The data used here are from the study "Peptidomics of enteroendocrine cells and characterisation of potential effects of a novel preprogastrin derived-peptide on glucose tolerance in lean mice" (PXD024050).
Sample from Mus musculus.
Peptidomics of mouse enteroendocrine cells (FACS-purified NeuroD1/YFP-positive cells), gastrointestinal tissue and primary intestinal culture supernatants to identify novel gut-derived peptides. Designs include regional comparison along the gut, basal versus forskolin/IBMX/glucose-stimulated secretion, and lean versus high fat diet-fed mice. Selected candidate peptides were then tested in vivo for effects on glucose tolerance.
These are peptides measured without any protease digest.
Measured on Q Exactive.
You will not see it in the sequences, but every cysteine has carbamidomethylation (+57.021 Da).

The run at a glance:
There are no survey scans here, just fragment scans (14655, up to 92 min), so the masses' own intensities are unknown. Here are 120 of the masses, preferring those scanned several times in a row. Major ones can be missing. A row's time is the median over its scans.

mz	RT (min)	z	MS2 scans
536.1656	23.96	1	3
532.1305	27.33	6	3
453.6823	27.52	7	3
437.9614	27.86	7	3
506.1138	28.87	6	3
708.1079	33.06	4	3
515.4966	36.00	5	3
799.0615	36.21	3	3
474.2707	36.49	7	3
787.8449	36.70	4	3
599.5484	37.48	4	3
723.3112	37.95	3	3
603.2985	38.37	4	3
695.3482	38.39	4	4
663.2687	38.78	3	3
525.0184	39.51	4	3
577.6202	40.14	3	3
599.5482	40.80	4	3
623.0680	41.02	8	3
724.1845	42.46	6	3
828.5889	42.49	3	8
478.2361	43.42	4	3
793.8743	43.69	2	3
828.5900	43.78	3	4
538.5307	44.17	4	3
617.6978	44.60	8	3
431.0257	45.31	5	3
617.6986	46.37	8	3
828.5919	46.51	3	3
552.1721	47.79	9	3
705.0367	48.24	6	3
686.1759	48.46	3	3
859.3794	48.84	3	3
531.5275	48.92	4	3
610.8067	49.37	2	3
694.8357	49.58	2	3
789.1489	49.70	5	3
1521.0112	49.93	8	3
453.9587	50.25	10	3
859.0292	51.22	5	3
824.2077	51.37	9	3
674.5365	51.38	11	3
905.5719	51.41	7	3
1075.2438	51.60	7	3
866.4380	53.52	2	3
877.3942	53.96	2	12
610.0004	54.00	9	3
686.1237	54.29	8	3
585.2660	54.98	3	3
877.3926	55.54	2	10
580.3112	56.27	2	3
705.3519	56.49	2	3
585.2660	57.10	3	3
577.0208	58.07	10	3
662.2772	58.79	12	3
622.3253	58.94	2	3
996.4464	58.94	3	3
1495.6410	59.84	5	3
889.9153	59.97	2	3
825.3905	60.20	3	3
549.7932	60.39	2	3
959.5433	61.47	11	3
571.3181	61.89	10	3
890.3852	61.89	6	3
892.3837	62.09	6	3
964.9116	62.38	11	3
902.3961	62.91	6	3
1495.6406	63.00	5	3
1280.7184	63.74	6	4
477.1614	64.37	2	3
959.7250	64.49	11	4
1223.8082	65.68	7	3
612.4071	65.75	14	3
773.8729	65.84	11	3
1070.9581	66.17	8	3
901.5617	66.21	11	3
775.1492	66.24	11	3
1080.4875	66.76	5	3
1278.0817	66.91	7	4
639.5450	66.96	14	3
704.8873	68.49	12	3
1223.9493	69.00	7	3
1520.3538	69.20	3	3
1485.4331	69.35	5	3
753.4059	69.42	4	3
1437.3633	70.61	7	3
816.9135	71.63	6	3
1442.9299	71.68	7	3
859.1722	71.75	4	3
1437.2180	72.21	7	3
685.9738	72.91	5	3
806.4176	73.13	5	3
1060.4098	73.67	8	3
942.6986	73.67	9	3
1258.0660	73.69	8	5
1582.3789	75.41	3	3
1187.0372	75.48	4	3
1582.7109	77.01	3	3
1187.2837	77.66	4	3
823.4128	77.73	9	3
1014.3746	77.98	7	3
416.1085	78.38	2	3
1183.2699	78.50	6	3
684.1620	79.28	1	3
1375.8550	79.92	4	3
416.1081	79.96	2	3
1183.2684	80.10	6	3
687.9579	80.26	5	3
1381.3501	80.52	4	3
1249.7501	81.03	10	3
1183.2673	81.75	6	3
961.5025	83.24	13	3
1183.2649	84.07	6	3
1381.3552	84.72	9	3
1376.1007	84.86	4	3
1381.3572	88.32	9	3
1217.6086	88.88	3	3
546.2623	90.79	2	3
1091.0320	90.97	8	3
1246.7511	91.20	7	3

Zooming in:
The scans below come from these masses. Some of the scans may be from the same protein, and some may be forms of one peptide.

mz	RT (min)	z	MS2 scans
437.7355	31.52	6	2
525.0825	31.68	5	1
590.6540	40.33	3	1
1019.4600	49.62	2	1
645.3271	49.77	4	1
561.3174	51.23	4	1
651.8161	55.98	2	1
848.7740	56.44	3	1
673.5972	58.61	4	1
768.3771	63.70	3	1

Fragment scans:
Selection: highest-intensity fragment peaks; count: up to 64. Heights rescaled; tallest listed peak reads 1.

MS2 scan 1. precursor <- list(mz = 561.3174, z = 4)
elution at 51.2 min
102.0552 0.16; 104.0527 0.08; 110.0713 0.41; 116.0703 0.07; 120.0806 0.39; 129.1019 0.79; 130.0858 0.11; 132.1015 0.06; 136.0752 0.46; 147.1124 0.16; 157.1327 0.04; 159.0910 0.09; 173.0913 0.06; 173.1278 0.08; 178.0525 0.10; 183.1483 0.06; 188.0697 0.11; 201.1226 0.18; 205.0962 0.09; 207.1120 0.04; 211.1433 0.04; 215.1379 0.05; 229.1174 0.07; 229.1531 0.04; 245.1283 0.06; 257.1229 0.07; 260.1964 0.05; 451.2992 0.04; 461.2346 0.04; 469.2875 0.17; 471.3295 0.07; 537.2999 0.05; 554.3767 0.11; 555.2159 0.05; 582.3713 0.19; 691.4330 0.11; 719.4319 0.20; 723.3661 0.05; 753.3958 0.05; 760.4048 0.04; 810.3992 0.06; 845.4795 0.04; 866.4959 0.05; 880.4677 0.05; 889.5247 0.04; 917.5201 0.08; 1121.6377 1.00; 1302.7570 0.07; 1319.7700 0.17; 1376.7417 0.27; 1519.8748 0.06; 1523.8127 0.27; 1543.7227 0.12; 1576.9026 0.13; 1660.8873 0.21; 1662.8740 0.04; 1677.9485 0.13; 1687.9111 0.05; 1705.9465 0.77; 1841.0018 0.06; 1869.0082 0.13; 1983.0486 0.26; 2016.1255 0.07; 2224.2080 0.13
Candidates:
* RLAQIHFPRLSISGEYNLK - firm, 99%
Source protein: Alpha-1-antitrypsin 1-1 (Serpina1a, P07758) (or a close relative)
Fragment matches: 102.0552 imm. E, 110.0713 imm. H, 120.0806 imm. F, 129.1019 y1-H2O, 130.0858 y1-NH3, 136.0752 imm. Y, 147.1124 y1, 173.1278 internal-LS-CO, 201.1226 internal-LS, 245.1283 internal-FP, 260.1964 y2, 469.2875 b4, 537.2999 y4, 554.3767 a5, 582.3713 b5, 691.4330 a6, 719.4319 b6, 723.3661 y6, 810.3992 y7, 866.4959 b7, 1319.7700 b11, 1376.7417 y12, 1519.8748 b13, 1523.8127 y13, 1576.9026 b14, 1660.8873 y14, 1677.9485 a15, 1705.9465 b15, 1841.0018 a16, 1869.0082 b16, 1983.0486 b17

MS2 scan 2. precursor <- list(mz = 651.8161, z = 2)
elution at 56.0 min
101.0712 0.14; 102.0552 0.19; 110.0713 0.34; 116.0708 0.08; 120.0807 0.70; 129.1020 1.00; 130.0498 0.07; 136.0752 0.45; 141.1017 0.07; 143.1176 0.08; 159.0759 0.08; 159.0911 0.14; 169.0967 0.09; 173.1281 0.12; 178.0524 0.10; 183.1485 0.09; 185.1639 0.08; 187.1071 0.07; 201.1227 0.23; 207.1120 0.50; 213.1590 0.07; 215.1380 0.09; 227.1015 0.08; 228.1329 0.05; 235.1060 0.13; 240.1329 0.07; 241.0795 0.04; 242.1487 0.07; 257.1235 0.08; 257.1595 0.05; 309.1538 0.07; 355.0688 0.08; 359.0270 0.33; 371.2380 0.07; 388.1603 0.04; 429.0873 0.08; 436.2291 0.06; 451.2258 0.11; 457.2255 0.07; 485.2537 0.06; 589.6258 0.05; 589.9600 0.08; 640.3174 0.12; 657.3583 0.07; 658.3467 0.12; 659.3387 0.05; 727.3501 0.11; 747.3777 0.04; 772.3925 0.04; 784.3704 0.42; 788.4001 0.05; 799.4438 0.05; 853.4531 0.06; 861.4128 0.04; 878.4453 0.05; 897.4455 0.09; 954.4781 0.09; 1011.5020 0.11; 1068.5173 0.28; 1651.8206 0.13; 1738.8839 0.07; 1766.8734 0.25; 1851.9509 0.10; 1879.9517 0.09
Candidates:
* SFGGGLGSGFGGRF - firm, 99%
Source protein: Keratin, type I cytoskeletal 14 (Krt14, Q61781) (or a close relative)
Fragment matches: 120.0807 imm. F, 207.1120 a2, 228.1329 internal-GGL, 235.1060 b2, 388.1603 b5-H2O, 436.2291 y4, 640.3174 y6, 727.3501 y7, 784.3704 y8, 897.4455 y9, 954.4781 y10, 1011.5020 y11, 1068.5173 y12

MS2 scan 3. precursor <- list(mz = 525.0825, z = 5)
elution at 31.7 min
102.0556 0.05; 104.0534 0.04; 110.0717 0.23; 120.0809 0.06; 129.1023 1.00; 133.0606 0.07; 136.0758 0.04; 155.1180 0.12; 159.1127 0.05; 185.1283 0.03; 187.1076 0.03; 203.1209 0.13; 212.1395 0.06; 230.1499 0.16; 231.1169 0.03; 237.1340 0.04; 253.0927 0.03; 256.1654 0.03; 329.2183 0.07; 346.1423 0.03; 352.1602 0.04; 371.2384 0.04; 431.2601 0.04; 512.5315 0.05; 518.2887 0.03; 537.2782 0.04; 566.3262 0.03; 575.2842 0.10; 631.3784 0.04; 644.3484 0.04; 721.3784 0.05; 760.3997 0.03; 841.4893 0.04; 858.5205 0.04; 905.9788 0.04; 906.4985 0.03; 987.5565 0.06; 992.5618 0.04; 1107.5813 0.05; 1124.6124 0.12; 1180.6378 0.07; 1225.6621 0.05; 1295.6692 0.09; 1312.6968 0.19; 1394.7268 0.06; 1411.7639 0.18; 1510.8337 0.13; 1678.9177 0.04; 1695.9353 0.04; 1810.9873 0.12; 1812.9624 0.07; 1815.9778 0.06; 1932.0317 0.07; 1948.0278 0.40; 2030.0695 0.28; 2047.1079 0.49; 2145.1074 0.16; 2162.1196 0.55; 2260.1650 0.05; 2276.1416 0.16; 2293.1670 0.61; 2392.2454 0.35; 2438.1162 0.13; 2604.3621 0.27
Candidates:
* TKVMDVHDGKVVSTHEQVLRTKN - firm, 99%
Source protein: Keratin, type I cytoskeletal 14 (Krt14, Q61781) (or a close relative)
Fragment matches: 102.0556 imm. E, 104.0534 imm. M, 110.0717 imm. H, 133.0606 y1, 159.1127 internal-VS-CO, 187.1076 internal-VS, 203.1209 internal-VM-CO, 212.1395 b2-H2O, 230.1499 b2, 231.1169 internal-VM, 237.1340 internal-VH, 253.0927 internal-HD, 329.2183 b3, 346.1423 internal-VMD, 352.1602 internal-DVH, 371.2384 internal-LRT, 575.2842 b5, 631.3784 y5, 721.3784 y19+++, 841.4893 y7-NH3, 858.5205 y7, 905.9788 y16++, 987.5565 y8, 1107.5813 y9-NH3, 1124.6124 y9, 1225.6621 y10, 1295.6692 y11-NH3, 1312.6968 y11, 1394.7268 y12-NH3, 1411.7639 y12, 1510.8337 y13, 1678.9177 y15-NH3, 1695.9353 y15, 1810.9873 y16, 1948.0278 y17, 2030.0695 y18-NH3, 2047.1079 y18, 2145.1074 y19-NH3, 2162.1196 y19, 2260.1650 b20, 2276.1416 y20-NH3, 2293.1670 y20, 2392.2454 y21

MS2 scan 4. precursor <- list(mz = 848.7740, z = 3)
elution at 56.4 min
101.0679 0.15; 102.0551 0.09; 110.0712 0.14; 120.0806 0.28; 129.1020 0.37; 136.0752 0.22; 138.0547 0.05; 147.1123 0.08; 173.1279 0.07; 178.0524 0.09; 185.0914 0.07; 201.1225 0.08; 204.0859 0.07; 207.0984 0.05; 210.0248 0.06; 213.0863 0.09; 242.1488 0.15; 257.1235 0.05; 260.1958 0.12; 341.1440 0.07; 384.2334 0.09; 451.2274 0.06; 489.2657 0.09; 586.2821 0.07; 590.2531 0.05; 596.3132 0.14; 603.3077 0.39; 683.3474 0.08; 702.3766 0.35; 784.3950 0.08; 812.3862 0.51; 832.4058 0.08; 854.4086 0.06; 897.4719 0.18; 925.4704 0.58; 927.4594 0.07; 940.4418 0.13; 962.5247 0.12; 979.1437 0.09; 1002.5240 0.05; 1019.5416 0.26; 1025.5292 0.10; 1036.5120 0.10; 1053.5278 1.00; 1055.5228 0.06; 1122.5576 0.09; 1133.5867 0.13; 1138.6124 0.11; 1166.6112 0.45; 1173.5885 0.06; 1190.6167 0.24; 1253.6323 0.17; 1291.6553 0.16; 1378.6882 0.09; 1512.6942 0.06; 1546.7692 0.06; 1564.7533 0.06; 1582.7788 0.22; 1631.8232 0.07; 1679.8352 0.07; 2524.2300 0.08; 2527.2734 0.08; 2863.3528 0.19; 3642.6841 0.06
Candidates:
* LNRPDSELQLSTGNGLFVNNDLK - firm, 99%
Source protein: Alpha-1-antitrypsin 1-1 (Serpina1a, P07758) (or a close relative)
Fragment matches: 102.0551 imm. E, 120.0806 imm. F, 129.1020 y1-H2O, 147.1123 y1, 173.1279 internal-LS-CO, 185.0914 internal-PD-CO, 201.1225 internal-LS, 213.0863 internal-PD, 242.1488 internal-LQ, 260.1958 y2, 384.2334 b3, 489.2657 y4, 586.2821 y5-NH3, 596.3132 b5, 603.3077 y5, 683.3474 b6, 702.3766 y6, 784.3950 a7, 812.3862 b7, 897.4719 a8, 925.4704 b8, 962.5247 y8, 1002.5240 y9-NH3, 1019.5416 y9, 1025.5292 a9, 1036.5120 b9-NH3, 1053.5278 b9, 1133.5867 y10, 1138.6124 a10, 1166.6112 b10, 1173.5885 y11-NH3, 1190.6167 y11, 1253.6323 b11, 1291.6553 y12, 1378.6882 y13, 1564.7533 b15-H2O, 1582.7788 b15

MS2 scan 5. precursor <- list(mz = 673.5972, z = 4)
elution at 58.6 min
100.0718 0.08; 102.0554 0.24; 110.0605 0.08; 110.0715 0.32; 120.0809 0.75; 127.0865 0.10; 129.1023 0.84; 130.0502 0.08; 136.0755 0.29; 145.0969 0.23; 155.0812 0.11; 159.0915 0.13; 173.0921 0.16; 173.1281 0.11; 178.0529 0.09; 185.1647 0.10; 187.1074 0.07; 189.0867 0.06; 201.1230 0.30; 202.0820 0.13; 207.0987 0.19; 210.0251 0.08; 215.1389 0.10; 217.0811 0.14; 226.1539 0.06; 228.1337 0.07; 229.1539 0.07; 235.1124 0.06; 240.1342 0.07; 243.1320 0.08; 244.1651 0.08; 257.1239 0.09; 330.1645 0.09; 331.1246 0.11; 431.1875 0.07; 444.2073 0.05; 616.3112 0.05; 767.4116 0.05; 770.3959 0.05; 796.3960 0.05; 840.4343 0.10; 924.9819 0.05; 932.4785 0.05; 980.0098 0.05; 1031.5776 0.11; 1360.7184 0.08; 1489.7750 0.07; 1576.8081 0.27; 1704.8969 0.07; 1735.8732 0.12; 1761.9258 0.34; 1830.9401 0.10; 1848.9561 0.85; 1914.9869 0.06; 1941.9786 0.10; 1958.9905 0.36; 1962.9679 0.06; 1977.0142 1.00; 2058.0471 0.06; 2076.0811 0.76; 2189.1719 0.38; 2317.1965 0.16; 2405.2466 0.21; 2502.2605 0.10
Candidates:
* ATNSELVQSGKSEISELRRTMQNL - firm, 99%
Source protein: Keratin, type I cytoskeletal 14 (Krt14, Q61781) (or a close relative)
Fragment matches: 102.0554 imm. E, 145.0969 a2, 155.0812 b2-H2O, 173.0921 b2, 173.1281 internal-IS-CO, 189.0867 internal-SE-CO, 201.1230 internal-IS, 202.0820 internal-NS, 215.1389 internal-EL-CO, 217.0811 internal-SE, 228.1337 y2-H2O, 243.1320 internal-EL, 330.1645 internal-SEL, 331.1246 internal-NSE, 444.2073 internal-NSEL, 840.4343 y22+++, 924.9819 y16++, 980.0098 y17-H2O++, 1031.5776 y8, 1489.7750 y12, 1576.8081 y13, 1704.8969 y14, 1761.9258 y15, 1830.9401 y16-H2O, 1848.9561 y16, 1958.9905 y17-H2O, 1977.0142 y17, 2076.0811 y18, 2189.1719 y19, 2405.2466 y21, 2502.2605 y22-NH3

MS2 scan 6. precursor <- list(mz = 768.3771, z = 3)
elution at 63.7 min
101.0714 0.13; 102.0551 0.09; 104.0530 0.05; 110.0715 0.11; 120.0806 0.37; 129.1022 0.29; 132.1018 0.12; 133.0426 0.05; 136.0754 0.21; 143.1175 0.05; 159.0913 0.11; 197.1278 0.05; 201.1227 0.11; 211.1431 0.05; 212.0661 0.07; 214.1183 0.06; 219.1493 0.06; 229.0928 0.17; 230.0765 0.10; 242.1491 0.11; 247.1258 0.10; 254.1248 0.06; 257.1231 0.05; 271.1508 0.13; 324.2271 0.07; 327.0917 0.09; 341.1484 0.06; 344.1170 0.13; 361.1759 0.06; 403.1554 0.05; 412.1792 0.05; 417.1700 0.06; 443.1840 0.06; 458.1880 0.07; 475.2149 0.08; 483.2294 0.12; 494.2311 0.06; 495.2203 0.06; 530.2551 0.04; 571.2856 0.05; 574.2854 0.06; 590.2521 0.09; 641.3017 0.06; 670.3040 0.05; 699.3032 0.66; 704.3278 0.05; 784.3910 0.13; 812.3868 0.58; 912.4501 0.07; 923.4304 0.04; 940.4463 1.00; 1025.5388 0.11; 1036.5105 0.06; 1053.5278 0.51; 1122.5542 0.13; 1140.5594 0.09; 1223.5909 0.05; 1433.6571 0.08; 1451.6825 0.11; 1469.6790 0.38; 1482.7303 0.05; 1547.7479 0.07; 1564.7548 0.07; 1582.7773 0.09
Candidates:
* NRPDSELQLSTGNGLFVNNDL - firm, 99%
Source protein: Alpha-1-antitrypsin 1-1 (Serpina1a, P07758) (or a close relative)
Fragment matches: 101.0714 imm. Q, 102.0551 imm. E, 120.0806 imm. F, 132.1018 y1, 201.1227 internal-LS, 214.1183 internal-VN, 229.0928 internal-NN, 230.0765 internal-ND, 242.1491 internal-LQ, 247.1258 y2, 254.1248 b2-NH3, 271.1508 b2, 341.1484 b6-H2O++, 344.1170 internal-NND, 443.1840 internal-VNND, 458.1880 y4-NH3, 475.2149 y4, 483.2294 b4, 574.2854 y5, 641.3017 b12-NH3++, 670.3040 internal-PDSELQ, 699.3032 b6, 704.3278 y6-NH3, 784.3910 a7, 812.3868 b7, 912.4501 a8, 940.4463 b8, 1025.5388 a9, 1036.5105 b9-NH3, 1053.5278 b9, 1122.5542 b10-H2O, 1140.5594 b10, 1223.5909 b11-H2O, 1451.6825 b14-H2O, 1564.7548 b15-H2O, 1582.7773 b15

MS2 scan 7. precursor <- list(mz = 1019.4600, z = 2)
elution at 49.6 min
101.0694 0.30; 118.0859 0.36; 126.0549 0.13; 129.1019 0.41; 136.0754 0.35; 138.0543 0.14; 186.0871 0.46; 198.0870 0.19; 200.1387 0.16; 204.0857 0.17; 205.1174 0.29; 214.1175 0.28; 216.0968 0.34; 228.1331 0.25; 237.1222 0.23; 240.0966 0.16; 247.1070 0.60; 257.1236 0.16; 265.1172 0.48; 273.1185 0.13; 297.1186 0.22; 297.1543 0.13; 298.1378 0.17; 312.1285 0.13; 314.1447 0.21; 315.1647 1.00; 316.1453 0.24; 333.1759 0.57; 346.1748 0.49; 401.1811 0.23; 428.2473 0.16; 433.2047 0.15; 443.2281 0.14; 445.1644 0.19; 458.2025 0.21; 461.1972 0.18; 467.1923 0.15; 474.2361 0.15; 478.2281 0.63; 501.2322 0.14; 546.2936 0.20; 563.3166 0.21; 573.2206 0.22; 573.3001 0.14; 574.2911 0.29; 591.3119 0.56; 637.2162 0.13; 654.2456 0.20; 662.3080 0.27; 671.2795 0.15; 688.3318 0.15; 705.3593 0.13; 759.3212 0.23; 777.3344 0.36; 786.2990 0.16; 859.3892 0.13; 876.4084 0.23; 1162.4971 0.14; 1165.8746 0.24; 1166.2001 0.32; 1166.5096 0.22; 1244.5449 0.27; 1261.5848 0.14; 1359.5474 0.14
Candidates:
* YTVNINGNDGNVDGSGQQSV - firm, 99%
Source protein: Gastrokine-1 (Gkn1, Q9CR36)
Fragment matches: 101.0694 imm. Q, 118.0859 y1, 136.0754 imm. Y, 186.0871 internal-GQ, 198.0870 internal-QS-H2O, 200.1387 internal-NI-CO, 205.1174 y2, 214.1175 internal-VN, 216.0968 internal-QS, 228.1331 internal-NI, 237.1222 a2, 247.1070 b2-H2O, 257.1236 internal-QQ, 265.1172 b2, 273.1185 internal-SGQ, 314.1447 internal-GQQ, 315.1647 y3-H2O, 316.1453 y3-NH3, 333.1759 y3, 346.1748 b3-H2O, 428.2473 internal-TVNI, 443.2281 y4-H2O, 461.1972 b4-NH3, 478.2281 b4, 501.2322 y5-NH3, 563.3166 a5, 573.3001 b5-H2O, 574.2911 b5-NH3, 591.3119 b5, 662.3080 y7, 688.3318 b6-NH3, 705.3593 b6, 759.3212 y8-H2O, 777.3344 y8, 859.3892 b8-NH3, 1244.5449 b12-NH3, 1261.5848 b12

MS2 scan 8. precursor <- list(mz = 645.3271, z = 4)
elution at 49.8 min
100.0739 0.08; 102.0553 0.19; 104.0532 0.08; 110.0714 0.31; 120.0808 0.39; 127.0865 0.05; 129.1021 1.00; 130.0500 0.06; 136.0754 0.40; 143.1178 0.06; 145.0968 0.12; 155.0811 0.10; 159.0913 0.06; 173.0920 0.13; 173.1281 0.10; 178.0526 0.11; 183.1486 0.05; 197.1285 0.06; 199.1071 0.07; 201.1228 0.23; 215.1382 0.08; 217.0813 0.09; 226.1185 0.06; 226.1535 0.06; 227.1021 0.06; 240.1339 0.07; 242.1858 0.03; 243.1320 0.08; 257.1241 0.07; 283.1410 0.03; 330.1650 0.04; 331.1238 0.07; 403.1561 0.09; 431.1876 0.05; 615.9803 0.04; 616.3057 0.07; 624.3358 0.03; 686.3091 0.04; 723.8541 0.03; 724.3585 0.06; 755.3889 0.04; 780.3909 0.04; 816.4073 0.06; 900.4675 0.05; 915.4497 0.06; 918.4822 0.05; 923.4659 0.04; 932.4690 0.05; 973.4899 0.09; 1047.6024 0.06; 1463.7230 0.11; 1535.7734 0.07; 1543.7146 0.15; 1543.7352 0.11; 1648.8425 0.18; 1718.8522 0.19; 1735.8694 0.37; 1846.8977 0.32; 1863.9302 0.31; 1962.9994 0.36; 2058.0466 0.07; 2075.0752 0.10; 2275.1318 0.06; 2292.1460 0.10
Against scan 5, this peptide measures about 113.08 Da lighter. Recurring here: scan 5's b2. Moved by the same mass: that scan's y8 to 918.4822 (y7 here), y13 to 1463.7230 (y12 here), y15 to 1648.8425 (y14 here), y16 to 1735.8694 (y15 here), y17 to 1863.9302 (y16 here).
Candidates:
* ATNSELVQSGKSEISELRRTMQN - good, 90%
Source protein: Keratin, type I cytoskeletal 14 (Krt14, Q61781) (or a close relative)
Fragment matches: 102.0553 imm. E, 104.0532 imm. M, 145.0968 a2, 155.0811 b2-H2O, 173.0920 b2, 330.1650 internal-SEL, 331.1238 internal-NSE, 624.3358 y10++, 723.8541 y12-NH3++, 724.3585 y12-NH3++ M+1, 816.4073 y14-NH3++, 918.4822 y7, 923.4659 y16-H2O++, 932.4690 y16++, 973.4899 y17-NH3++, 1463.7230 y12, 1648.8425 y14, 1718.8522 y15-NH3, 1735.8694 y15, 1846.8977 y16-NH3, 1863.9302 y16, 1962.9994 y17, 2275.1318 y20-NH3, 2292.1460 y20

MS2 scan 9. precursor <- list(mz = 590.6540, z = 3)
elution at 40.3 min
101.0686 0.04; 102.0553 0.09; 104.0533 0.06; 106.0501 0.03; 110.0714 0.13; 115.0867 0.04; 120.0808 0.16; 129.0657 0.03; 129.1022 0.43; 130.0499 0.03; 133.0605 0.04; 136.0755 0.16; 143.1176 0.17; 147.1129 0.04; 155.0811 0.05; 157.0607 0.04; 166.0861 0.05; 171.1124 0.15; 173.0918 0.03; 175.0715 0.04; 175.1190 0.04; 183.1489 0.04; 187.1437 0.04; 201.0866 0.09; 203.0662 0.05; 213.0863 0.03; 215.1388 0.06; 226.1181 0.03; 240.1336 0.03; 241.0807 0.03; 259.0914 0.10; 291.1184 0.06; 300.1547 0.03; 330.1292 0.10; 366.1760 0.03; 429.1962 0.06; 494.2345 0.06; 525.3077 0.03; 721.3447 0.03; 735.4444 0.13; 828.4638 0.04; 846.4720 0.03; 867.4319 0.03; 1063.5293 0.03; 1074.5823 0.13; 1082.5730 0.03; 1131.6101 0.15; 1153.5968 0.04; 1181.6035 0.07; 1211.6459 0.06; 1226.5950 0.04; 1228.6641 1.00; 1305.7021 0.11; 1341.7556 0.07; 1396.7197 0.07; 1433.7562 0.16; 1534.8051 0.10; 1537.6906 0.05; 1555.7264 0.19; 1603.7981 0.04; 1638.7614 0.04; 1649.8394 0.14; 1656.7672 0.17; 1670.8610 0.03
Candidates:
* VAEEIPGPNQPLYSKK - firm, 99%
Source protein: Gastrokine-1 (Gkn1, Q9CR36)
Fragment matches: 102.0553 imm. E, 129.1022 y1-H2O, 136.0755 imm. Y, 143.1176 a2, 147.1129 y1, 171.1124 b2, 300.1547 b3, 330.1292 internal-AEE, 366.1760 internal-PGPN, 429.1962 b4, 494.2345 internal-PGPNQ, 525.3077 y4, 735.4444 y6, 846.4720 y7-NH3, 1074.5823 y9, 1131.6101 y10, 1211.6459 y11-NH3, 1228.6641 y11, 1341.7556 y12, 1670.8610 y15

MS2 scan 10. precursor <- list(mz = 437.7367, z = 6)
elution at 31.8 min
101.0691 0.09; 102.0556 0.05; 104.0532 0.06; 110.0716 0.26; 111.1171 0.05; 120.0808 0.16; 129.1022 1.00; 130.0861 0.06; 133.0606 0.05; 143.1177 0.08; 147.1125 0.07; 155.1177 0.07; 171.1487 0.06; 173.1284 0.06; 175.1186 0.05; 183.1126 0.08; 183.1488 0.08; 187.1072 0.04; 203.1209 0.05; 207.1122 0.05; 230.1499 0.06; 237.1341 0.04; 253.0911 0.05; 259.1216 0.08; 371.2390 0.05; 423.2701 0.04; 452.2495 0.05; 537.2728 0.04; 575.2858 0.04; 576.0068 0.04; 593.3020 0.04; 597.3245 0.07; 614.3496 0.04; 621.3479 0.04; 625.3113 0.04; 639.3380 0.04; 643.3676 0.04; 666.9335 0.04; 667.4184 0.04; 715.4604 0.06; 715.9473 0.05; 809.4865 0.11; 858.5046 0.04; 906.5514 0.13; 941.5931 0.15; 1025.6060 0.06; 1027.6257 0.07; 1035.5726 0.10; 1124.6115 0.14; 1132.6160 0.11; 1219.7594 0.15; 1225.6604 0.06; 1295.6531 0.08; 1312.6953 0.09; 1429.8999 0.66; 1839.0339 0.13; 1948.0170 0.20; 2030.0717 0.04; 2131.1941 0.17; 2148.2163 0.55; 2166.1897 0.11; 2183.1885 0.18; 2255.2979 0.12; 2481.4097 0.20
Same neutral mass as scan 3, at another charge and at about the same time. Recurring here: scan 3's b2, b5, y1, y7, y9, y10, y11 and y17.
Candidates:
* TKVMDVHDGKVVSTHEQVLRTKN - good, 90%
Source protein: Keratin, type I cytoskeletal 14 (Krt14, Q61781) (or a close relative)
Fragment matches: 101.0691 imm. Q, 102.0556 imm. E, 104.0532 imm. M, 110.0716 imm. H, 133.0606 y1, 230.1499 b2, 575.2858 b5, 858.5046 y7, 1124.6115 y9, 1225.6604 y10, 1295.6531 y11-NH3, 1312.6953 y11, 1948.0170 y17, 2030.0717 y18-NH3

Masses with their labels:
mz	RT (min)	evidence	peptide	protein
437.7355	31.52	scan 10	TKVMDVHDGKVVSTHEQVLRTKN	Krt14 (or a close relative)
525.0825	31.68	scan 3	TKVMDVHDGKVVSTHEQVLRTKN	Krt14 (or a close relative)
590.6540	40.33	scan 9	VAEEIPGPNQPLYSKK	Gkn1
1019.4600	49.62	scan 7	YTVNINGNDGNVDGSGQQSV	Gkn1
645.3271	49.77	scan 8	ATNSELVQSGKSEISELRRTMQN	Krt14 (or a close relative)
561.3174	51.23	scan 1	RLAQIHFPRLSISGEYNLK	Serpina1a (or a close relative)
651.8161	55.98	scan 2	SFGGGLGSGFGGRF	Krt14 (or a close relative)
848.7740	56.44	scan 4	LNRPDSELQLSTGNGLFVNNDLK	Serpina1a (or a close relative)
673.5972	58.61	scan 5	ATNSELVQSGKSEISELRRTMQNL	Krt14 (or a close relative)
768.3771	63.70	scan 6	NRPDSELQLSTGNGLFVNNDL	Serpina1a (or a close relative)

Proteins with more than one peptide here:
- Scans 1, 4 and 6: 3 peptides of Alpha-1-antitrypsin 1-1 (Serpina1a, P07758). These scans cover residues 121-143 and 300-318 of its 413 residues. Each could also come from a close relative.
- Scans 2, 3, 5, 8 and 10: 4 peptides of Keratin, type I cytoskeletal 14 (Krt14, Q61781). These scans cover residues 72-85, 324-347 and 462-484 of its 484 residues. 1 of the peptides could also come from a close relative.
- Scans 7 and 9: 2 peptides of Gastrokine-1 (Gkn1, Q9CR36). These scans cover residues 21-40 and 147-162 of its 184 residues.